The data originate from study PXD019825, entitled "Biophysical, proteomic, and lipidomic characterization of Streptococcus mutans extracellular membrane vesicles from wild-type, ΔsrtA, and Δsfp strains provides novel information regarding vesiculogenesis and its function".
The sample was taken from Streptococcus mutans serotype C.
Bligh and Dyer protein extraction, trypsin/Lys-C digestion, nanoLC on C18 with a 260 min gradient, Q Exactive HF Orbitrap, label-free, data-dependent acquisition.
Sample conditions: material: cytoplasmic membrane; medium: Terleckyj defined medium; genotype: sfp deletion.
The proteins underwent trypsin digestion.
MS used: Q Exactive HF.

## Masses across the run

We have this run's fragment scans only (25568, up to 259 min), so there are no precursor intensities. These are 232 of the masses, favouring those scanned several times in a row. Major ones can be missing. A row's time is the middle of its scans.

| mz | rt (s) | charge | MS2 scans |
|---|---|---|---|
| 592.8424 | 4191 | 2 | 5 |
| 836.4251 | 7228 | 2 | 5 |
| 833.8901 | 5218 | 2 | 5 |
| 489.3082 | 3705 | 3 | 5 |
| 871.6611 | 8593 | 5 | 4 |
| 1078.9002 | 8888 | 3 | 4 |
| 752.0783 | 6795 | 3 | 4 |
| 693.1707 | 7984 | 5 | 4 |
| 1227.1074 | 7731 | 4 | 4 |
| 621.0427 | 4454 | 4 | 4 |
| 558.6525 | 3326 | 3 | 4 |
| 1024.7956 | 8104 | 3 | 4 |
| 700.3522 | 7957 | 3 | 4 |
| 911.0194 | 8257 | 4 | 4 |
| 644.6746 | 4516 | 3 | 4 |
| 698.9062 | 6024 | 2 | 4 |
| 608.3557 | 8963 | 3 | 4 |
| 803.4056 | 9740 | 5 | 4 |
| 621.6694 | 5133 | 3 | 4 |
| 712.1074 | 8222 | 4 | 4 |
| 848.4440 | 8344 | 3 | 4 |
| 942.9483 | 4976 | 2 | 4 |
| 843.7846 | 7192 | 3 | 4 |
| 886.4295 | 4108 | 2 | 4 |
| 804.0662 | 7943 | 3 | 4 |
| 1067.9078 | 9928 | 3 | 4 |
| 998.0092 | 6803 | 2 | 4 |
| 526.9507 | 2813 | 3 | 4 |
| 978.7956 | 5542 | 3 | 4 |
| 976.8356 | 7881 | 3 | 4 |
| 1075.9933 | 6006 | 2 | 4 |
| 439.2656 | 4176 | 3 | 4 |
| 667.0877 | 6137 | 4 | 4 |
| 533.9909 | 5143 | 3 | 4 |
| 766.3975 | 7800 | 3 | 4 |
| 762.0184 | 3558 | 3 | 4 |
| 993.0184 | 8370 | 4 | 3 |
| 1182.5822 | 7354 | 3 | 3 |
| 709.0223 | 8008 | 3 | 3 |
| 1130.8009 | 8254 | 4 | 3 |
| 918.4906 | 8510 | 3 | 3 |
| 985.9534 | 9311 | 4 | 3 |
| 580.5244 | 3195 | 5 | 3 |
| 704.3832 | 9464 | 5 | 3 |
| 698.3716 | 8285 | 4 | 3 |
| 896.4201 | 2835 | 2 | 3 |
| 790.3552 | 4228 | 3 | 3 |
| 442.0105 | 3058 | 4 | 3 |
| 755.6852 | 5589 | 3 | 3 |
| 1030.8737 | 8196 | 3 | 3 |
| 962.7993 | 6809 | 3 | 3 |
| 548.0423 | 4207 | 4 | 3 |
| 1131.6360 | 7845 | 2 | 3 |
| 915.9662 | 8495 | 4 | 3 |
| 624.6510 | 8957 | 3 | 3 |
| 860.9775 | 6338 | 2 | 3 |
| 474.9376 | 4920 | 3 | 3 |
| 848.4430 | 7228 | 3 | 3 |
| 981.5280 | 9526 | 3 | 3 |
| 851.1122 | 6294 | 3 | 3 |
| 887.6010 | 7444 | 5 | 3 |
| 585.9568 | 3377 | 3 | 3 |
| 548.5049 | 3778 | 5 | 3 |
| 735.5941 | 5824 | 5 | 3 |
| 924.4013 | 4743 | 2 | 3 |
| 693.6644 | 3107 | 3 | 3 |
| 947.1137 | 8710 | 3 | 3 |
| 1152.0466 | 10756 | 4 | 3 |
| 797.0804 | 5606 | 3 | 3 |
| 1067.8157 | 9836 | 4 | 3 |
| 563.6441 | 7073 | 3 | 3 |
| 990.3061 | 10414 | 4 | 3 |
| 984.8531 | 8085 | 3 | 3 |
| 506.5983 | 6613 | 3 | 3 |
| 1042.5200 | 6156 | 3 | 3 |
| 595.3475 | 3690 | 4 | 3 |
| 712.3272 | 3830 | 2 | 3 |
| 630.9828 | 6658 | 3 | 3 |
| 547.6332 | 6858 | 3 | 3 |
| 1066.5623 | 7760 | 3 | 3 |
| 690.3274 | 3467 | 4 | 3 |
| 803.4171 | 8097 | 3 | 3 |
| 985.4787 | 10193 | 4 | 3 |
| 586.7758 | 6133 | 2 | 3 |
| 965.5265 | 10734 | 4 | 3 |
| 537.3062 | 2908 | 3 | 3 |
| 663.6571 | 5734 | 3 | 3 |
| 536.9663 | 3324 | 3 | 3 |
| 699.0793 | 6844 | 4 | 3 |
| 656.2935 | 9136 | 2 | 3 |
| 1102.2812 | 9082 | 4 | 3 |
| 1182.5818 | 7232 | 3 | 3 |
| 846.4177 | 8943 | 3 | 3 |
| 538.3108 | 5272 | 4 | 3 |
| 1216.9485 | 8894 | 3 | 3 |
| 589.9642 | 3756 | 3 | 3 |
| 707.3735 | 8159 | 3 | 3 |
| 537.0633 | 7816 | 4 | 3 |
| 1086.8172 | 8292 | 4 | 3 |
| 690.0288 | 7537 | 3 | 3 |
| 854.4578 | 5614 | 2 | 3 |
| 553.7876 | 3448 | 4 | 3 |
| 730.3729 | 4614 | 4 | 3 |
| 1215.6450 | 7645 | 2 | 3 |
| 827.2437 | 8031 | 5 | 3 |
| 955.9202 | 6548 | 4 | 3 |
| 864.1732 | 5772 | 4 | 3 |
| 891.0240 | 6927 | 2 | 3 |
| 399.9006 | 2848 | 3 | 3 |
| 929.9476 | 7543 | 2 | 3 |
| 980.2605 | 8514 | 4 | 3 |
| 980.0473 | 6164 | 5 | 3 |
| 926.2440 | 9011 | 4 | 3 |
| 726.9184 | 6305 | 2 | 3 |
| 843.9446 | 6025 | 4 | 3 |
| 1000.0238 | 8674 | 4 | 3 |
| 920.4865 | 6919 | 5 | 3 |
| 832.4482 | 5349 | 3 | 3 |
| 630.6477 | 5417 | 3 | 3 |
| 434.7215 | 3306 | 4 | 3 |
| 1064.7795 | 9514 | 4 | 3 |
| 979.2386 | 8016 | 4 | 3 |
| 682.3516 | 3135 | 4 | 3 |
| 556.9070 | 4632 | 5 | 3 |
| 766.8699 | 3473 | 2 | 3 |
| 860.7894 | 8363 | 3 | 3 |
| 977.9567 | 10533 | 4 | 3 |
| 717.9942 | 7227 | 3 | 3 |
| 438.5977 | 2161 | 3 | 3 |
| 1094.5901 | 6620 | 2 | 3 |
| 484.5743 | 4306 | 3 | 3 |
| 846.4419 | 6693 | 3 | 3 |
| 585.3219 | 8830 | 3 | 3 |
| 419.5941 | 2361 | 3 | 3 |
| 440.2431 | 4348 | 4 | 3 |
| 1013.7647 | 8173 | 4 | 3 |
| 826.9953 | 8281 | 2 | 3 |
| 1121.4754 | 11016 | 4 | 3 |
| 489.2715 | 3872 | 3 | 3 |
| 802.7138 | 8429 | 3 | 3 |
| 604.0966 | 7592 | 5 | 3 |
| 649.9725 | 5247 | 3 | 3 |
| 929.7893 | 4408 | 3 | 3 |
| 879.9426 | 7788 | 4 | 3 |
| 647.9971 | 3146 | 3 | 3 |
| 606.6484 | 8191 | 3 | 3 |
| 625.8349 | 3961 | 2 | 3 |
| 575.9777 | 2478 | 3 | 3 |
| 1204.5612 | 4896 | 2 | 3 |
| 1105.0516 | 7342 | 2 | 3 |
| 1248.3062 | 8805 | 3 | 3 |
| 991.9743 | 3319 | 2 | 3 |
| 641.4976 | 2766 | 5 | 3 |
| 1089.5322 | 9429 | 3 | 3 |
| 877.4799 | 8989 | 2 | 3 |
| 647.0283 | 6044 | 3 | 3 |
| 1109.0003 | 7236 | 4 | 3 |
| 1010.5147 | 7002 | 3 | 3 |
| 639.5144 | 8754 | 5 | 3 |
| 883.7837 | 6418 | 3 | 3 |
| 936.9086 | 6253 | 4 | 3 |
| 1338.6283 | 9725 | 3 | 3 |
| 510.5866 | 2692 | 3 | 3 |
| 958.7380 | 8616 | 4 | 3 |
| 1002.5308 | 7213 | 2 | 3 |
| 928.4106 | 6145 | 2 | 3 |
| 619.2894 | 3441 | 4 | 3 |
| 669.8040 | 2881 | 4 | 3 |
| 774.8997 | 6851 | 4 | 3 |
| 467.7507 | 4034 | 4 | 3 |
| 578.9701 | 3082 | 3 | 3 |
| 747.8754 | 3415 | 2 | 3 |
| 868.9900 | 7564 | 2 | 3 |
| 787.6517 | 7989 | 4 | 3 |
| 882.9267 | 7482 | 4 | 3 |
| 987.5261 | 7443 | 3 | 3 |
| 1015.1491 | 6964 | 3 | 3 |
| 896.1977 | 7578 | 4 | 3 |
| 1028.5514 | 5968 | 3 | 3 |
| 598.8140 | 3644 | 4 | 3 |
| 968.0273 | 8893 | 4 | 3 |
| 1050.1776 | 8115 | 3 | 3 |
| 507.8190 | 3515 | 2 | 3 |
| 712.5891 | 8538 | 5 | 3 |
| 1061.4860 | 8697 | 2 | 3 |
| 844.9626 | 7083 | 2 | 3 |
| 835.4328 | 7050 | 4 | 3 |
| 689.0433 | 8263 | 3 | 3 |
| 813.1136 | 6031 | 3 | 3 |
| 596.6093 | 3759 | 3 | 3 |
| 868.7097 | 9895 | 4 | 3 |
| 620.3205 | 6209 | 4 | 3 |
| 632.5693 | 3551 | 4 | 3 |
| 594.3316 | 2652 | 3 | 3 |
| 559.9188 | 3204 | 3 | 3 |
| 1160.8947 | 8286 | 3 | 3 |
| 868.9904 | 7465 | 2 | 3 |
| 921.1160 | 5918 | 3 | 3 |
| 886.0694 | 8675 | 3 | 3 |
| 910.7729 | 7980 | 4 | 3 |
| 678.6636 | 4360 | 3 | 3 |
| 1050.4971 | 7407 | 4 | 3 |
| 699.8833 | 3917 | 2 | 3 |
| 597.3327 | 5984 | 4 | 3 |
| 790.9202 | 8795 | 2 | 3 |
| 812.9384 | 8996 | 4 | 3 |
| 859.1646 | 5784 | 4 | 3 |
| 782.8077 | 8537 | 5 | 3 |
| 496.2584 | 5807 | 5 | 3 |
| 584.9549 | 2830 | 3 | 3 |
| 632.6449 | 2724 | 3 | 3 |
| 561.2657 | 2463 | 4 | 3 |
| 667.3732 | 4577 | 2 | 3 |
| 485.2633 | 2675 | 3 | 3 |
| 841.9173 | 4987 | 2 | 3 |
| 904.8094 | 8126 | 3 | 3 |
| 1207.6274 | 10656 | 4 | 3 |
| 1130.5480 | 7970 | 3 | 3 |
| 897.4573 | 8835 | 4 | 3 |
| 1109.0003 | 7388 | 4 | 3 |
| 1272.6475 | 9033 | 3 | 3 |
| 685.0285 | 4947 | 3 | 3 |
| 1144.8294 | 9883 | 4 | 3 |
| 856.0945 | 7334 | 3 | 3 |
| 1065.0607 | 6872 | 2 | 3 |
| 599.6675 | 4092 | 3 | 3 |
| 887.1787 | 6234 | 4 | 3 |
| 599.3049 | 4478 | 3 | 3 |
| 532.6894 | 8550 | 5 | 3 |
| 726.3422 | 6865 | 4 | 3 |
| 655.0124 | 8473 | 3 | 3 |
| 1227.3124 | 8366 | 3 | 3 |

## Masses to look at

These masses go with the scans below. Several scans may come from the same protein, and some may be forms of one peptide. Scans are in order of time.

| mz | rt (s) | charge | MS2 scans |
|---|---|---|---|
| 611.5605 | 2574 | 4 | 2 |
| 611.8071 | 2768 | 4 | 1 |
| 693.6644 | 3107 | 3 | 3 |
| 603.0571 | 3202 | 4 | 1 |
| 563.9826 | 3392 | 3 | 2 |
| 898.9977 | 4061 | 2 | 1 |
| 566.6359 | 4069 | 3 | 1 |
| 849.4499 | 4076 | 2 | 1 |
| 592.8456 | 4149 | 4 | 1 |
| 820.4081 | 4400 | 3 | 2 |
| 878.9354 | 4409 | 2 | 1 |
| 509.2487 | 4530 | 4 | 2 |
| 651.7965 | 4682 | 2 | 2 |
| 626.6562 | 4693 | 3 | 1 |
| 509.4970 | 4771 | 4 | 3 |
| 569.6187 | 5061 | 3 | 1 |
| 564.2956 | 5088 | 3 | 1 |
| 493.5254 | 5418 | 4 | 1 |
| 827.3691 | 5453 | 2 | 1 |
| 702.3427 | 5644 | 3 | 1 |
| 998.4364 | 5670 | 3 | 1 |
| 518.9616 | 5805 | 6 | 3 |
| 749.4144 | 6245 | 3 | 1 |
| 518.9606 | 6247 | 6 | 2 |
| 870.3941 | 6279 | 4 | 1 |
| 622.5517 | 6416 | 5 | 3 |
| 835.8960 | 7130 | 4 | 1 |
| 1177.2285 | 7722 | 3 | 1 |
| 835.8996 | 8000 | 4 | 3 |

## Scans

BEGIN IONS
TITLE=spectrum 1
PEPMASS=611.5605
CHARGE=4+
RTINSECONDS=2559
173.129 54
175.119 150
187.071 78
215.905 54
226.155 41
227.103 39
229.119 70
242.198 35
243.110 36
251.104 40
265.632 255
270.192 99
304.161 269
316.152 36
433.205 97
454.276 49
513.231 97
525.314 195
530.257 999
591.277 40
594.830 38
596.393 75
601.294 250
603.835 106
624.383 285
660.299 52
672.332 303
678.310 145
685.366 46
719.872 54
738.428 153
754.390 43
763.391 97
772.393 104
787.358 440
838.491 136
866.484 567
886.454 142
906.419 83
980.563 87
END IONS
Fragment ions: y1 = 175.119; y2 = 304.161; y3 = 433.205; y4 = 530.257; y4++ = 265.632; y5 = 601.294; y6 = 672.332; y7 = 787.358; b2 = 270.192; b4 = 454.276; b5 = 525.314; b6 = 624.383; b7 = 738.428; b8 = 866.484; b11++ = 603.835; b12++ = 685.366; b14++ = 772.393; b16++ = 886.454; y4-NH3 = 513.231; b11-H2O++ = 594.830; b13-H2O++ = 719.872; b14-H2O++ = 763.391; a2 = 242.198; a6 = 596.393; a8 = 838.491; int. DA = 187.071; int. PK = 226.155; int. PE = 227.103; int. ID = 229.119; int. NQ = 243.110; int. YS = 251.104; int. SID = 316.152; int. PKDYS = 591.277; int. PKDYSS = 678.310
Peptide: RLPSAVNQPKDYSSIDAAPEER, firm
Source protein: Elongation factor Tu (tuf, P72483)

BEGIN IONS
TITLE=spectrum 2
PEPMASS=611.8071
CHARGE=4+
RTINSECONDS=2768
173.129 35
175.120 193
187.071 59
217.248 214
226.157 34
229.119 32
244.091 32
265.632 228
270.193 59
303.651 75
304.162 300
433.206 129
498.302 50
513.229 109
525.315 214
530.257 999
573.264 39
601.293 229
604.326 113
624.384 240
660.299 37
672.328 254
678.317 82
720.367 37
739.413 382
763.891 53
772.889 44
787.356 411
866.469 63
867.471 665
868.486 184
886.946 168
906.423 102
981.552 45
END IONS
Compared with scan 1, this peptide measures about 0.99 Da heavier. The peaks in common include that scan's y1, y2, y3, y4, y4++, y5, y6 and y7. Moved by the same mass, divided by the ion's charge: scan 1's b7 to 739.413, b8 to 867.471, b11++ to 604.326, b14++ to 772.889, b16++ to 886.946.
Fragment ions: y1 = 175.120; y2 = 304.162; y3 = 433.206; y4 = 530.257; y4++ = 265.632; y5 = 601.293; y6 = 672.328; y7 = 787.356; b2 = 270.193; b5 = 525.315; b6 = 624.384; b7 = 739.413; b8 = 867.471; b11++ = 604.326; b14++ = 772.889; b16++ = 886.946; y4-NH3 = 513.229; b13-H2O++ = 720.367; b14-H2O++ = 763.891; int. DA = 187.071; int. PK = 226.157; int. ID = 229.119; int. N[+0.9840]Q = 244.091
Peptide: RLPSAVN[+0.9840]QPKDYSSIDAAPEER, firm
Source protein: Elongation factor Tu (tuf, P72483)

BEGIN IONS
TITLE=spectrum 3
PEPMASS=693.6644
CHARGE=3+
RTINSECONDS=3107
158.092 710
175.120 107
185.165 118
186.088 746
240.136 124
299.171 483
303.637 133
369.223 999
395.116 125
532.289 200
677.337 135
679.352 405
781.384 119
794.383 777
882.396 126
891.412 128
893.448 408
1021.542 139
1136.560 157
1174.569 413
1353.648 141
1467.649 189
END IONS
Fragment ions: y1 = 175.120; y3 = 369.223; y4 = 532.289; y5 = 679.352; y6 = 794.383; y7 = 893.448; y8 = 1021.542; y9 = 1136.560; y12 = 1467.649; b2 = 186.088; b3 = 299.171; y15-NH3++ = 882.396; a2 = 158.092
Peptide: NAIANQDTDDKVDFYPPR, firm
Source protein: Valine--tRNA ligase (valS, Q8DSL1)

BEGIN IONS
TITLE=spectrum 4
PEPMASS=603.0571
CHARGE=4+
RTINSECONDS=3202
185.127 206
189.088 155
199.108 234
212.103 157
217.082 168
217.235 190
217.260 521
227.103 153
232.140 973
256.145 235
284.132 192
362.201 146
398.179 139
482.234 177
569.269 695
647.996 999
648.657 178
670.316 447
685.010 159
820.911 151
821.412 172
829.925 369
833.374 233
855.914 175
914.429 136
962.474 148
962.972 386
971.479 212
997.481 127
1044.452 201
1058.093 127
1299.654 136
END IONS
Fragment ions: y2 = 232.140; y15++ = 829.925; y17++ = 971.479; y17+++ = 647.996; b2 = 185.127; y15-H2O++ = 820.911; y15-NH3++ = 821.412; y17-H2O++ = 962.474; y17-NH3++ = 962.972; int. PE-CO = 199.108; int. PE = 227.103; int. PWN = 398.179
Peptide: AIGPEPWNAAYVEPSRRPADGR, tentative
Source protein: Glycine--tRNA ligase alpha subunit (glyQ, Q8CWY6), if the peptide is right
Looks chimeric with: SEGNYITPNYTSYSGR (3+), giving b2 = 217.082; y4 = 482.234; y5 = 569.269; y6 = 670.316; y7 = 833.374

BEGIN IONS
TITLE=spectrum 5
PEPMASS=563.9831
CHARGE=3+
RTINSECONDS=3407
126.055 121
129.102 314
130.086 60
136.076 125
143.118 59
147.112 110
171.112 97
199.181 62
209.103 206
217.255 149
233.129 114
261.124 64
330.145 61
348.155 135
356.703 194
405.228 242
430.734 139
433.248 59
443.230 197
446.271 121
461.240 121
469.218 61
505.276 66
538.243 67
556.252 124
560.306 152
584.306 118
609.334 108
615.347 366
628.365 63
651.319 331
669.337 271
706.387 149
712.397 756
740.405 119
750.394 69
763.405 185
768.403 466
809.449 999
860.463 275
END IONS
Fragment ions: y1 = 147.112; y6 = 615.347; y7 = 712.397; y7++ = 356.703; y8 = 809.449; y8++ = 405.228; b2 = 209.103; b4 = 469.218; b5 = 556.252; b6 = 669.337; b7 = 768.403; y1-H2O = 129.102; y1-NH3 = 130.086; b5-H2O = 538.243; b6-H2O = 651.319; b7-H2O = 750.394; b15-H2O++ = 763.405; a7 = 740.405; int. PY-CO = 233.129; int. PY = 261.124; int. PYS-H2O = 330.145; int. PYS = 348.155; int. PYSI = 461.240; int. PPPNV = 505.276; int. PYSIV = 560.306; immonium Y = 136.076
Peptide: AHPYSIVIPPPNVTGK, firm
Source protein: a variant or close relative of Valine--tRNA ligase (valS, Q8DSL1)

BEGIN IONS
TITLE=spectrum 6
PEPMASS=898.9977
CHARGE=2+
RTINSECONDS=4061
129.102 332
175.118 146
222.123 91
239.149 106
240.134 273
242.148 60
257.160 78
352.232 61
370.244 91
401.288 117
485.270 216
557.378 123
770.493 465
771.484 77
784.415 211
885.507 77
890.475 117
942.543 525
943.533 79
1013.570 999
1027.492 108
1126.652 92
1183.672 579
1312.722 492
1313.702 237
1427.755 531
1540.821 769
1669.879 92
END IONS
Fragment ions: y1 = 175.118; y3 = 401.288; y5 = 557.378; y7 = 770.493; y8 = 885.507; y9 = 942.543; y10 = 1013.570; y11 = 1126.652; y12 = 1183.672; y13 = 1312.722; y14 = 1427.755; y15 = 1540.821; b2 = 257.160; b3 = 370.244; b4 = 485.270; b7 = 784.415; b10 = 1027.492; b2-H2O = 239.149; b2-NH3 = 240.134; b3-H2O = 352.232; p-NH3++ = 890.475; int. QL = 242.148
Peptide: KQLDEGIAGDNVGVLLR, firm
Source protein: Elongation factor Tu (tuf, P72483)

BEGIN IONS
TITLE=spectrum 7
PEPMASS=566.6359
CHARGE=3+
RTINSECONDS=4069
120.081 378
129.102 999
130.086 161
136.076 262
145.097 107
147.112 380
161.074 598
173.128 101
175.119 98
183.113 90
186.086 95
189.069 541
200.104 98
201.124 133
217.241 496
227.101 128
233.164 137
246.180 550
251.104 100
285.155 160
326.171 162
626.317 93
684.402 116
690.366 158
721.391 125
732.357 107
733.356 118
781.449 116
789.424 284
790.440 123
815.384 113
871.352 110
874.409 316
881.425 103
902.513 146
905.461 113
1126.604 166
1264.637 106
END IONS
Fragment ions: y1 = 147.112; y2 = 246.180; y6 = 690.366; y7 = 789.424; y8 = 902.513; y10 = 1126.604; b2 = 189.069; y1-H2O = 129.102; y1-NH3 = 130.086; a2 = 161.074; int. VNA = 285.155
Peptide: GMVNAVSHLVTVEDVK, good
Source protein: Large ribosomal subunit protein uL30 (rpmD, Q8DS30)

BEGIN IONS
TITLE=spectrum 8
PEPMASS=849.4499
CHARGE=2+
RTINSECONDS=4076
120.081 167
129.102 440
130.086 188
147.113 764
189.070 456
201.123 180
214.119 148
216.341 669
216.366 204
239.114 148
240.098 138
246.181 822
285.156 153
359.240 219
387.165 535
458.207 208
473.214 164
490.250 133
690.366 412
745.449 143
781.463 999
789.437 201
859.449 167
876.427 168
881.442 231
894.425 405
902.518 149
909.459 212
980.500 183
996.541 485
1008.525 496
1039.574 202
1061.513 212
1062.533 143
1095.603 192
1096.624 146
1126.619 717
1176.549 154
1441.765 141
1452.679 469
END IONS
The same neutral mass as scan 7, in a different charge state and at about the same time. Shared peaks include that scan's b2, y1, y2, y6, y7, y8 and y10.
Fragment ions: y1 = 147.113; y2 = 246.181; y4 = 490.250; y6 = 690.366; y7 = 789.437; y8 = 902.518; y9 = 1039.574; y10 = 1126.619; b2 = 189.070; b5 = 473.214; b9 = 909.459; b10 = 1008.525; y1-H2O = 129.102; y1-NH3 = 130.086; int. VNA = 285.156
Peptide: GMVNAVSHLVTVEDVK, firm
Source protein: Large ribosomal subunit protein uL30 (rpmD, Q8DS30)

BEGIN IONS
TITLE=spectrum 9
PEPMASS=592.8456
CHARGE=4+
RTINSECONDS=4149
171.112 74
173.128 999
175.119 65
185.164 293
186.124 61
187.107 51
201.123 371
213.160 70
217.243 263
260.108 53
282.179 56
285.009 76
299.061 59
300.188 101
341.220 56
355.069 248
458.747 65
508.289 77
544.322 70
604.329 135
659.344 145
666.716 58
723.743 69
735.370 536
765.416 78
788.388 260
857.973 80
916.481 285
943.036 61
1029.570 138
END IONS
Fragment ions: y1 = 175.119; y5 = 544.322; y6 = 659.344; y7 = 788.388; y8 = 916.481; y8++ = 458.747; y9 = 1029.570; y14++ = 765.416; y16++ = 857.973; y18++ = 943.036; y19+++ = 666.716; b2 = 201.123; b3 = 300.188; b3-H2O = 282.179; a2 = 173.128; int. VA = 171.112; int. VI-CO = 185.164; int. GK = 186.124; int. SV = 187.107; int. VI = 213.160; int. VALG = 341.220
Peptide: TVVALGLGKLNSSVIKEDNAAIR, firm
Source protein: Large ribosomal subunit protein uL30 (rpmD, Q8DS30)

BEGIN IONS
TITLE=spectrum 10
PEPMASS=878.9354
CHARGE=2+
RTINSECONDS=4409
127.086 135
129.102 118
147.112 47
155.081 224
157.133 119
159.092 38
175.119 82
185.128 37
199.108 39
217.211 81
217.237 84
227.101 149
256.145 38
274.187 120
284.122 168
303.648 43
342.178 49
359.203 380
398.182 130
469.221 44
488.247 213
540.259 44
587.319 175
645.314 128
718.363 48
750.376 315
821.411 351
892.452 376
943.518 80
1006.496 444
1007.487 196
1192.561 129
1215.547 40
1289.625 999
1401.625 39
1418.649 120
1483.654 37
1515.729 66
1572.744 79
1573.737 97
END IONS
Fragment ions: y1 = 175.119; y3 = 359.203; y4 = 488.247; y5 = 587.319; y6 = 750.376; y7 = 821.411; y8 = 892.452; y9 = 1006.496; y10 = 1192.561; y11 = 1289.625; y11++ = 645.314; y12 = 1418.649; y13 = 1515.729; y14 = 1572.744; b2 = 185.128; b10 = 1007.487; y3-NH3 = 342.178; y12-NH3 = 1401.625; a2 = 157.133; int. GP-CO = 127.086; int. GP = 155.081; int. PE-CO = 199.108; int. PE = 227.101; int. GPE = 284.122; int. PWN = 398.182; int. PWNA = 469.221; int. PWNAA = 540.259; immonium W = 159.092; y14 iso1 = 1573.737
Peptide: AIGPEPWNAAYVEPSR, firm
Source protein: Glycine--tRNA ligase alpha subunit (glyQ, Q8CWY6)

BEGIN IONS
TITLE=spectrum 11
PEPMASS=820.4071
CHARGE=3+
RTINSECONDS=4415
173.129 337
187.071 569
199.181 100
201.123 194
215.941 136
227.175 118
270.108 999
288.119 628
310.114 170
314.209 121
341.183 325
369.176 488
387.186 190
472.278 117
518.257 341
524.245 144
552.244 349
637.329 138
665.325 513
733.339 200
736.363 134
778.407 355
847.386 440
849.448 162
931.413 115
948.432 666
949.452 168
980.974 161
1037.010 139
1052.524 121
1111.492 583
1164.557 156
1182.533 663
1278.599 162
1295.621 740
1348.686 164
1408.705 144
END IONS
Fragment ions: y4 = 518.257; y6 = 733.339; y7 = 847.386; y8 = 948.432; y9 = 1111.492; y10 = 1182.533; y11 = 1295.621; y12 = 1408.705; y18++ = 1037.010; b2 = 187.071; b3 = 288.119; b4 = 387.186; b13 = 1348.686; y8-NH3 = 931.413; y11-NH3 = 1278.599; b3-H2O = 270.108; b4-H2O = 369.176; int. TV-CO = 173.129; int. LL-CO = 199.181; int. TV = 201.123; int. LL = 227.175; int. GDH = 310.114
Peptide: GETVLLEGDHILAYTNSQNQEK, firm
Source protein: Trk system potassium uptake protein TrkA (IGS65_000925, A0AAX1K3D4)

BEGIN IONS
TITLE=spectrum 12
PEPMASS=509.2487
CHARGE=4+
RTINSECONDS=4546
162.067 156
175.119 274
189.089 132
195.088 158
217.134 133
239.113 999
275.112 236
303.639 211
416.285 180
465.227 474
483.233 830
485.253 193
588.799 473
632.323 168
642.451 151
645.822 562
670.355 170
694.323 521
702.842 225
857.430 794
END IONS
Fragment ions: y1 = 175.119; y3 = 485.253; y4 = 632.323; y6 = 857.430; y8++ = 588.799; y9++ = 645.822; y10++ = 702.842; b2 = 239.113; b4 = 483.233; y10-NH3++ = 694.323; b4-H2O = 465.227
Peptide: HTPFFNNYRPQFYFR, firm
Source protein: Elongation factor Tu (tuf, P72483)

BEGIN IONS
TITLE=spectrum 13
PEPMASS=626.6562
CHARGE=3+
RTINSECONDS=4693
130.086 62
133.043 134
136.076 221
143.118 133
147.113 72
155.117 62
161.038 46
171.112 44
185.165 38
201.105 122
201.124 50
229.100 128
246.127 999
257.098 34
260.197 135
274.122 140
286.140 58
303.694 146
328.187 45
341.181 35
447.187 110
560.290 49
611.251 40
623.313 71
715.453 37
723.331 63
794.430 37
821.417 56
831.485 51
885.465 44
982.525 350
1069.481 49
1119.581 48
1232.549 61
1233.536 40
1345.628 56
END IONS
Fragment ions: y1 = 147.113; y2 = 260.197; y7 = 885.465; y8 = 982.525; y9 = 1119.581; y9++ = 560.290; b2 = 274.122; y1-NH3 = 130.086; a1 = 133.043; a2 = 246.127; int. SL = 201.124; int. PAYD = 447.187; int. PAYDYI = 723.331; immonium Y = 136.076
Peptide: C[+57.0215]LEGSLVHPAYDYILK, good
Source protein: Glycine--tRNA ligase alpha subunit (glyQ, Q8CWY6)

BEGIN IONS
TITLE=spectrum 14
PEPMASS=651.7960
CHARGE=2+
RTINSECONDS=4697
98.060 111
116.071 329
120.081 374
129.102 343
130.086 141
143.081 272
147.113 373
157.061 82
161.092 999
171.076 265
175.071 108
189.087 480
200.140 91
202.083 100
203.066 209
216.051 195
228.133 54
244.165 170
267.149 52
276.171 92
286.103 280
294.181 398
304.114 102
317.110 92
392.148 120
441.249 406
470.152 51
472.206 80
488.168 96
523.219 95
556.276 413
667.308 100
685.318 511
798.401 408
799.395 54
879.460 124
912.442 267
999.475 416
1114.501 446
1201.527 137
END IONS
Fragment ions: y1 = 147.113; y2 = 294.181; y3 = 441.249; y4 = 556.276; y5 = 685.318; y6 = 798.401; y7 = 912.442; y8 = 999.475; y9 = 1114.501; y10 = 1201.527; b2 = 189.087; b3 = 304.114; y1-H2O = 129.102; y1-NH3 = 130.086; y2-H2O = 276.171; y5-H2O = 667.308; b2-H2O = 171.076; b3-H2O = 286.103; a2 = 161.092; int. SD-CO = 175.071; int. NL-CO = 200.140; int. SN = 202.083; int. SD = 203.066; int. NL = 228.133; int. DSN = 317.110; int. NLED = 472.206; immonium F = 120.081
Peptide: TSDSNLEDFFK, firm
Source protein: Valine--tRNA ligase (valS, Q8DSL1)

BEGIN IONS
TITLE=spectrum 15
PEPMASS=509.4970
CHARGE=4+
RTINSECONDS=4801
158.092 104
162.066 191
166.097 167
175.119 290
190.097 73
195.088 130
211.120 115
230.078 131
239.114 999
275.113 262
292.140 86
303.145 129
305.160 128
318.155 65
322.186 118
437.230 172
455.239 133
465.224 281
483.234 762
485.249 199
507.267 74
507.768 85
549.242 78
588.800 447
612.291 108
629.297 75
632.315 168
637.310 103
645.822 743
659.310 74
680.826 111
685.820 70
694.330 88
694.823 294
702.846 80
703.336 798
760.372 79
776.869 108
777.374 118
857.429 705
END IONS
Compared with scan 12, this peptide measures about 0.99 Da heavier. Shared peaks include scan 12's b2, b4, y1, y3, y4, y6, y8++ and y9++. Moved by the same mass, divided by the ion's charge: that scan's y10++ to 703.336.
Fragment ions: y1 = 175.119; y2 = 322.186; y3 = 485.249; y4 = 632.315; y5 = 760.372; y6 = 857.429; y7++ = 507.267; y8++ = 588.800; y9++ = 645.822; y10++ = 703.336; y11++ = 776.869; b2 = 239.114; b4 = 483.234; y1-NH3 = 158.092; y2-NH3 = 305.160; y9-NH3++ = 637.310; y10-NH3++ = 694.823; b3-H2O = 318.155; b4-H2O = 465.224; b5-H2O = 612.291; b10-H2O++ = 629.297; a2 = 211.120; a4 = 455.239; int. N[+0.9840]N = 230.078; int. N[+0.9840]NYR = 549.242; y7++ iso1 = 507.768; y11++ iso1 = 777.374
Peptide: HTPFFN[+0.9840]NYRPQFYFR, good; or HTPFFNN[+0.9840]YRPQFYFR, speculative
Too few site-determining ions to place the modification firmly.
Source protein: Elongation factor Tu (tuf, P72483)

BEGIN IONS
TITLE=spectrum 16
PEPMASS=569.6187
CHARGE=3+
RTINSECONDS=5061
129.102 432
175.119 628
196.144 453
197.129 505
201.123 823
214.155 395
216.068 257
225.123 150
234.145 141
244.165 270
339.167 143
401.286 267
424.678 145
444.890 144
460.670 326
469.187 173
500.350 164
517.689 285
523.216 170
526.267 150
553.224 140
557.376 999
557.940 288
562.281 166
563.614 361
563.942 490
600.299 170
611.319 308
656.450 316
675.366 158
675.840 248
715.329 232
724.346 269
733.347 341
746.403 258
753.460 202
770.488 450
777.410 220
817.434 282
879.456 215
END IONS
Relative to scan 6, the neutral mass is about 90.15 Da lighter. Recurring here: that scan's y1, y3, y5 and y7.
Fragment ions: y1 = 175.119; y3 = 401.286; y4 = 500.350; y5 = 557.376; y6 = 656.450; y7 = 770.488; y10++ = 526.267; y12++ = 611.319; y13++ = 675.840; y14++ = 733.347; y7-NH3 = 753.460; y14-H2O++ = 724.346; b2-NH3 = 225.123; b3-H2O = 339.167; b4-NH3 = 469.187; a2 = 214.155; p-H2O+++ = 563.614; p-NH3+++ = 563.942
Peptide: QLDEGIAGDNVGVLLR and a calcium ion in place of two protons (+37.947 Da), position not fixed by the fragments, good
Source protein: Elongation factor Tu (tuf, P72483)

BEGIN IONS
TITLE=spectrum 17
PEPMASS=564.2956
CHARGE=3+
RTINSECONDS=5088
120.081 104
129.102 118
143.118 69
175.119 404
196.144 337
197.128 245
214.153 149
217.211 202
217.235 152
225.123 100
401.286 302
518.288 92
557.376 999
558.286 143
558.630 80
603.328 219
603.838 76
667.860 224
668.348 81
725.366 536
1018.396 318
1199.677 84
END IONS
Fragment ions: y1 = 175.119; y3 = 401.286; y5 = 557.376; y10++ = 518.288; y12++ = 603.328; y13++ = 667.860; y14++ = 725.366; b2-NH3 = 225.123; b10-NH3 = 1018.396; a2 = 214.153; p-H2O+++ = 558.286
Peptide: QLDEGIAGDNVGVLLR, carrying a sodium ion in place of a proton (+21.982 Da) at an undetermined site, tentative
Source protein: Elongation factor Tu (tuf, P72483), if the peptide is right

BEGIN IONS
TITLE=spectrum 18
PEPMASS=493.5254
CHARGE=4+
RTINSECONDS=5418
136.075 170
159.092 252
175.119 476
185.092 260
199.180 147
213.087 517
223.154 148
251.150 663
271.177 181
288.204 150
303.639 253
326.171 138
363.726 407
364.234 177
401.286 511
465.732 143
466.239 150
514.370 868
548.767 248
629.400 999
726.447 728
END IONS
Fragment ions: y1 = 175.119; y2 = 288.204; y3 = 401.286; y4 = 514.370; y5 = 629.400; y6 = 726.447; y6++ = 363.726; b2 = 251.150; b3 = 364.234; b8++ = 465.732; y2-NH3 = 271.177; a2 = 223.154; int. PD-CO = 185.092; int. PD = 213.087; int. LPD = 326.171; immonium W = 159.092
Peptide: LHLGHAWDTTLPDIIIR, firm
Source protein: Valine--tRNA ligase (valS, Q8DSL1)

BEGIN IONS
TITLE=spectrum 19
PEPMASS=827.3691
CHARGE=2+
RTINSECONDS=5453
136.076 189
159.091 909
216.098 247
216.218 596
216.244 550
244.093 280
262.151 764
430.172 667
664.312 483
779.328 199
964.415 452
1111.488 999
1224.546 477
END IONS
Fragment ions: y2 = 262.151; y6 = 664.312; y7 = 779.328; y9 = 964.415; y10 = 1111.488; b2 = 244.093; b3 = 430.172; a2 = 216.098; immonium W = 159.091
Peptide: NEWLFNADMGVDSR, firm
Source protein: Trk system potassium uptake protein TrkA (IGS65_000925, A0AAX1K3D4)

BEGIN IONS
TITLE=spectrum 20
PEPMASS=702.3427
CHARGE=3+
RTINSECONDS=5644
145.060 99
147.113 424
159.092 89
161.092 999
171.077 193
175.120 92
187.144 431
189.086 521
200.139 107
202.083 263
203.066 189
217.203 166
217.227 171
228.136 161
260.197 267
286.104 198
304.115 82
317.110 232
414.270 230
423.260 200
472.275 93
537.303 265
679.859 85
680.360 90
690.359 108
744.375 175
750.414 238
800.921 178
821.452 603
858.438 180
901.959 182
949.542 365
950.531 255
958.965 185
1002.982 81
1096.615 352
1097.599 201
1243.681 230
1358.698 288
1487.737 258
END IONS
Against scan 14, this peptide measures about 802.43 Da heavier. Recurring here: scan 14's b2, b3 and y1. Moved by the same mass: scan 14's y2 to 1096.615 (y9 here), y3 to 1243.681 (y10 here), y4 to 1358.698 (y11 here), y5 to 1487.737 (y12 here).
Fragment ions: y1 = 147.113; y2 = 260.197; y3 = 423.260; y4 = 537.303; y6 = 750.414; y7 = 821.452; y8 = 949.542; y9 = 1096.615; y10 = 1243.681; y11 = 1358.698; y11++ = 679.859; y12 = 1487.737; y12++ = 744.375; y13++ = 800.921; y16++ = 958.965; b2 = 189.086; b3 = 304.115; b2-H2O = 171.077; b3-H2O = 286.104; a2 = 161.092; int. KA = 200.139; int. SN = 202.083; int. SD = 203.066; int. NL = 228.136; int. DSN = 317.110; y11++ iso1 = 680.360
Peptide: TSDSNLEDFFKANVNYIK, firm
Source protein: Valine--tRNA ligase (valS, Q8DSL1)

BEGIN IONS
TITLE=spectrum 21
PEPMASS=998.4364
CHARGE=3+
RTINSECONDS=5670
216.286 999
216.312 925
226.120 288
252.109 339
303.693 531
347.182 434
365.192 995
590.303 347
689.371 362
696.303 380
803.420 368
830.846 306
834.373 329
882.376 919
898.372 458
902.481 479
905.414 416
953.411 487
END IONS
Fragment ions: y8 = 882.376; y9 = 953.411; b2 = 252.109; b3 = 365.192; b5 = 590.303; b6 = 689.371; b7 = 803.420; b8 = 902.481; b3-H2O = 347.182; int. PQ = 226.120
Peptide: HNLPQVNVM[+15.9949]NDDGTMN[+0.9840]ELAGEFAGMDR via the M+1 peak, speculative; or HNLPQVNVMNDDGTM[+15.9949]NELAGEFAGMDR via the M+2 peak, speculative; or HNLPQVNVM[+15.9949]N[+0.9840]DDGTMNELAGEFAGMDR via the M+1 peak, speculative; or HNLPQVNVM[+15.9949]NDDGTMNELAGEFAGMDR via the M+2 peak, speculative
Source protein: Valine--tRNA ligase (valS, Q8DSL1)

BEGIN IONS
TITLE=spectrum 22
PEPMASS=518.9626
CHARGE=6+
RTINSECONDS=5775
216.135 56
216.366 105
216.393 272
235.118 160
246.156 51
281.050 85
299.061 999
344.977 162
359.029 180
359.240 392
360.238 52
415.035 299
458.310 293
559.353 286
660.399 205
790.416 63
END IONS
Fragment ions: y2 = 246.156; y3 = 359.240; y4 = 458.310; y5 = 559.353; y6 = 660.399; b2 = 216.135
Peptide: SKPHVNIGTIGHVDHGKTTLTAAITTVLAR, tentative
Source protein: Elongation factor Tu (tuf, P72483), if the peptide is right

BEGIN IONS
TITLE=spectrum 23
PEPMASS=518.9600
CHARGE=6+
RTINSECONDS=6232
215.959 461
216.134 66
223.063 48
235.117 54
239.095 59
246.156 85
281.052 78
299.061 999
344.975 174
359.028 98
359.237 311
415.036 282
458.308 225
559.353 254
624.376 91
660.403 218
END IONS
Fragment ions: y2 = 246.156; y3 = 359.237; y4 = 458.308; y5 = 559.353; y6 = 660.403; b2 = 216.134
Peptide: SKPHVNIGTIGHVDHGKTTLTAAITTVLAR, tentative
Source protein: Elongation factor Tu (tuf, P72483), if the peptide is right

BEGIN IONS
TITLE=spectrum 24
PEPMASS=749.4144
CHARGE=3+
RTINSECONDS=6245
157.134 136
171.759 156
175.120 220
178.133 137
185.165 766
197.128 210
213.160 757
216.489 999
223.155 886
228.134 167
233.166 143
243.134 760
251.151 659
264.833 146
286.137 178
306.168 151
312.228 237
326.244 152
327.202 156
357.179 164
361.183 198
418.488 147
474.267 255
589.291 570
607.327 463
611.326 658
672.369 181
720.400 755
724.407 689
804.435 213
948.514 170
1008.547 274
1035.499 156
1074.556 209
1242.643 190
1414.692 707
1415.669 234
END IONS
Fragment ions: none
Peptide: unassigned

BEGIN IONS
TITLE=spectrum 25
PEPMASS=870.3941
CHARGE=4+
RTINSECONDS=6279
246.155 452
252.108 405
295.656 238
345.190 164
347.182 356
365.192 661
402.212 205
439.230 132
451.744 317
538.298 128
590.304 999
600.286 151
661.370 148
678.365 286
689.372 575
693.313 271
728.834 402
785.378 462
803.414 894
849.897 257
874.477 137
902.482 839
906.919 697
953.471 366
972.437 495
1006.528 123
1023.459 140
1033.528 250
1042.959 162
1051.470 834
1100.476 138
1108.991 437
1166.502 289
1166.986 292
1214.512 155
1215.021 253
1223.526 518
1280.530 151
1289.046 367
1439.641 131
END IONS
Fragment ions: y2 = 246.155; y5 = 678.365; y10++ = 600.286; y12++ = 693.313; y13++ = 728.834; y14++ = 785.378; y15++ = 849.897; y16++ = 906.919; y17++ = 972.437; y19++ = 1051.470; y20++ = 1108.991; y21++ = 1166.502; y22++ = 1223.526; y23++ = 1289.046; b2 = 252.108; b3 = 365.192; b5 = 590.304; b5++ = 295.656; b6 = 689.372; b6++ = 345.190; b7 = 803.414; b7++ = 402.212; b8 = 902.482; b8++ = 451.744; b9 = 1033.528; y13-NH3 = 1439.641; y19-NH3++ = 1042.959; y20-NH3++ = 1100.476; y22-H2O++ = 1214.512; y22-NH3++ = 1215.021; y23-NH3++ = 1280.530; b3-H2O = 347.182; int. PQVN = 439.230; int. PQVNV = 538.298
Peptide: HNLPQVNVMNDDGTMNELAGEFAGMDRFEAR, firm
Source protein: Valine--tRNA ligase (valS, Q8DSL1)

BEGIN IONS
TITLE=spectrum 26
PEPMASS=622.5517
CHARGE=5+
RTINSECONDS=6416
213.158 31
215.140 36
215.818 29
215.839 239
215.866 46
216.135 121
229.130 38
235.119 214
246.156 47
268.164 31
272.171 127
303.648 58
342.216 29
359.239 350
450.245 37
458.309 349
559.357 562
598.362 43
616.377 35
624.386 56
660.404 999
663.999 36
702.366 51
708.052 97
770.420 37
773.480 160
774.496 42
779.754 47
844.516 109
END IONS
Fragment ions: y2 = 246.156; y3 = 359.239; y4 = 458.309; y5 = 559.357; y6 = 660.404; y7 = 773.480; y8 = 844.516; b2 = 216.135; b4 = 450.245; y2-NH3 = 229.130; y3-NH3 = 342.216; int. VL = 213.158; int. TI = 215.140; int. PH = 235.119
Peptide: SKPHVNIGTIGHVDHGKTTLTAAITTVLAR, good
Source protein: Elongation factor Tu (tuf, P72483)

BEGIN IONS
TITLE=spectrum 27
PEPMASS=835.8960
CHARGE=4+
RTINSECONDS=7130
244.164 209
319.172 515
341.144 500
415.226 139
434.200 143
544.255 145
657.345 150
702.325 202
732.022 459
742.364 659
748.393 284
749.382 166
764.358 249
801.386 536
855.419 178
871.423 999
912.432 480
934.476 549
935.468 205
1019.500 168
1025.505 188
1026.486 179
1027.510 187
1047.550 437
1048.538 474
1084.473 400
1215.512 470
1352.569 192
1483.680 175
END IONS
Fragment ions: y3 = 319.172; y4 = 434.200; y9 = 1084.473; y10 = 1215.512; y11 = 1352.569
Peptide: TALSDIEVIHKDVEGAFYHMNYMLEDGSR, tentative
Source protein: Valine--tRNA ligase (valS, Q8DSL1), if the peptide is right

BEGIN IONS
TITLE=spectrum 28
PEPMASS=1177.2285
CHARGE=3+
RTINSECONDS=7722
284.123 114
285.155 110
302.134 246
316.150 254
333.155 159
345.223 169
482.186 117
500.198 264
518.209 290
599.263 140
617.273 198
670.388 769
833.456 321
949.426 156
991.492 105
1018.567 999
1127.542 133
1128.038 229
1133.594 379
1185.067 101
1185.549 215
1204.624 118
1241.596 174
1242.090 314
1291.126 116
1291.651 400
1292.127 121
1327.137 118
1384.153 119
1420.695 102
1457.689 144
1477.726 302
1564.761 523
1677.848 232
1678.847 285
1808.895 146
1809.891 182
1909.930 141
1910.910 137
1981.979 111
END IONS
Fragment ions: none
Peptide: no confident match

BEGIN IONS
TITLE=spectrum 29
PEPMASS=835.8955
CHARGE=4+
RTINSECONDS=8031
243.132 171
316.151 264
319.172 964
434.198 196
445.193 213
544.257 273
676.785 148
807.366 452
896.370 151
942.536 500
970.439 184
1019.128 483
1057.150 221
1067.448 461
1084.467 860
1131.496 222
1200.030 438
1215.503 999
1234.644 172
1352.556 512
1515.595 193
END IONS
Fragment ions: y3 = 319.172; y4 = 434.198; y7 = 807.366; y8 = 970.439; y9 = 1084.467; y10 = 1215.503; y11 = 1352.556; y11++ = 676.785; y18++ = 1067.448; y19++ = 1131.496; y20++ = 1200.030; y26+++ = 1019.128; int. IE = 243.132; int. LSD = 316.151; int. SDIE = 445.193
Peptide: TALSDIEVIHKDVEGAFYHMNYMLEDGSR, good
Source protein: Valine--tRNA ligase (valS, Q8DSL1)

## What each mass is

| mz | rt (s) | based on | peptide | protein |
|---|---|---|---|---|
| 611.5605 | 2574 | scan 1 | RLPSAVNQPKDYSSIDAAPEER | tuf |
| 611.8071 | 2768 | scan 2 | RLPSAVN[+0.9840]QPKDYSSIDAAPEER | tuf |
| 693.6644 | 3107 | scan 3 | NAIANQDTDDKVDFYPPR | valS |
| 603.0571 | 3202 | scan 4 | AIGPEPWNAAYVEPSRRPADGR (uncertain) | glyQ, if the peptide is right |
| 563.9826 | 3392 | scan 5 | AHPYSIVIPPPNVTGK | a variant or close relative of valS |
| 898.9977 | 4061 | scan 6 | KQLDEGIAGDNVGVLLR | tuf |
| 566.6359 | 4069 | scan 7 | GMVNAVSHLVTVEDVK | rpmD |
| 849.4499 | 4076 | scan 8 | GMVNAVSHLVTVEDVK | rpmD |
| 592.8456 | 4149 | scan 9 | TVVALGLGKLNSSVIKEDNAAIR | rpmD |
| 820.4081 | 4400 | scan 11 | GETVLLEGDHILAYTNSQNQEK | Trk system potassium uptake protein TrkA (A0AAX1K3D4) |
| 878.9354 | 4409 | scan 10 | AIGPEPWNAAYVEPSR | glyQ |
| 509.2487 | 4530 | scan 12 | HTPFFNNYRPQFYFR | tuf |
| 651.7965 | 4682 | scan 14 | TSDSNLEDFFK | valS |
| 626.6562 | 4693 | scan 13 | C[+57.0215]LEGSLVHPAYDYILK | glyQ |
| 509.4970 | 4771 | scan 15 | HTPFFN[+0.9840]NYRPQFYFR (site uncertain) | tuf |
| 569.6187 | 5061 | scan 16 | QLDEGIAGDNVGVLLR plus a calcium ion in place of two protons (+37.947 Da), site not determined | tuf |
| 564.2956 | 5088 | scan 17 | QLDEGIAGDNVGVLLR and a sodium ion in place of a proton (+21.982 Da), position not fixed by the fragments (only a guess) | tuf, if the peptide is right |
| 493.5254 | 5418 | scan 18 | LHLGHAWDTTLPDIIIR | valS |
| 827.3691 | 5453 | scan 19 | NEWLFNADMGVDSR | Trk system potassium uptake protein TrkA (A0AAX1K3D4) |
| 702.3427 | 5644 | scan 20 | TSDSNLEDFFKANVNYIK | valS |
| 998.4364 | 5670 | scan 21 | HNLPQVNVM[+15.9949]NDDGTMN[+0.9840]ELAGEFAGMDR via the M+1 peak (modification uncertain) | valS |
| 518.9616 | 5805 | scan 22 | SKPHVNIGTIGHVDHGKTTLTAAITTVLAR (uncertain) | tuf, if the peptide is right |
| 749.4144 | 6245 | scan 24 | no label | - |
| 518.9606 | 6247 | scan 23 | SKPHVNIGTIGHVDHGKTTLTAAITTVLAR (uncertain) | tuf, if the peptide is right |
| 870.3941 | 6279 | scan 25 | HNLPQVNVMNDDGTMNELAGEFAGMDRFEAR | valS |
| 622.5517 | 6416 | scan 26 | SKPHVNIGTIGHVDHGKTTLTAAITTVLAR | tuf |
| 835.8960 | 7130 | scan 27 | TALSDIEVIHKDVEGAFYHMNYMLEDGSR (uncertain) | valS, if the peptide is right |
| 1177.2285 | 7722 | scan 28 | no label | - |
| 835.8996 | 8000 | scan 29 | TALSDIEVIHKDVEGAFYHMNYMLEDGSR | valS |

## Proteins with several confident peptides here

- Scans 1, 2, 6, 12, 15, 16 and 26: 5 peptides of Elongation factor Tu (tuf, P72483). These scans cover residues 9-60, 268-284 and 324-338 of its 398 residues. Scans 17, 22 and 23 may belong here too.
- Scans 3, 5, 14, 18, 20, 21, 25 and 29: 8 peptides of Valine--tRNA ligase (valS, Q8DSL1) or of its close relatives. Scan 27 may belong here too.
- Scans 7, 8 and 9: 2 peptides of Large ribosomal subunit protein uL30 (rpmD, Q8DS30). These scans cover residues 22-60 of its 60 residues.
- Scans 10 and 13: 2 peptides of Glycine--tRNA ligase alpha subunit (glyQ, Q8CWY6). These scans cover residues 46-61 and 227-242 of its 305 residues. Scan 4 may belong here too.
- Scans 11 and 19: 2 peptides of Trk system potassium uptake protein TrkA (IGS65_000925, A0AAX1K3D4). These scans cover residues 105-118 and 192-213 of its 219 residues.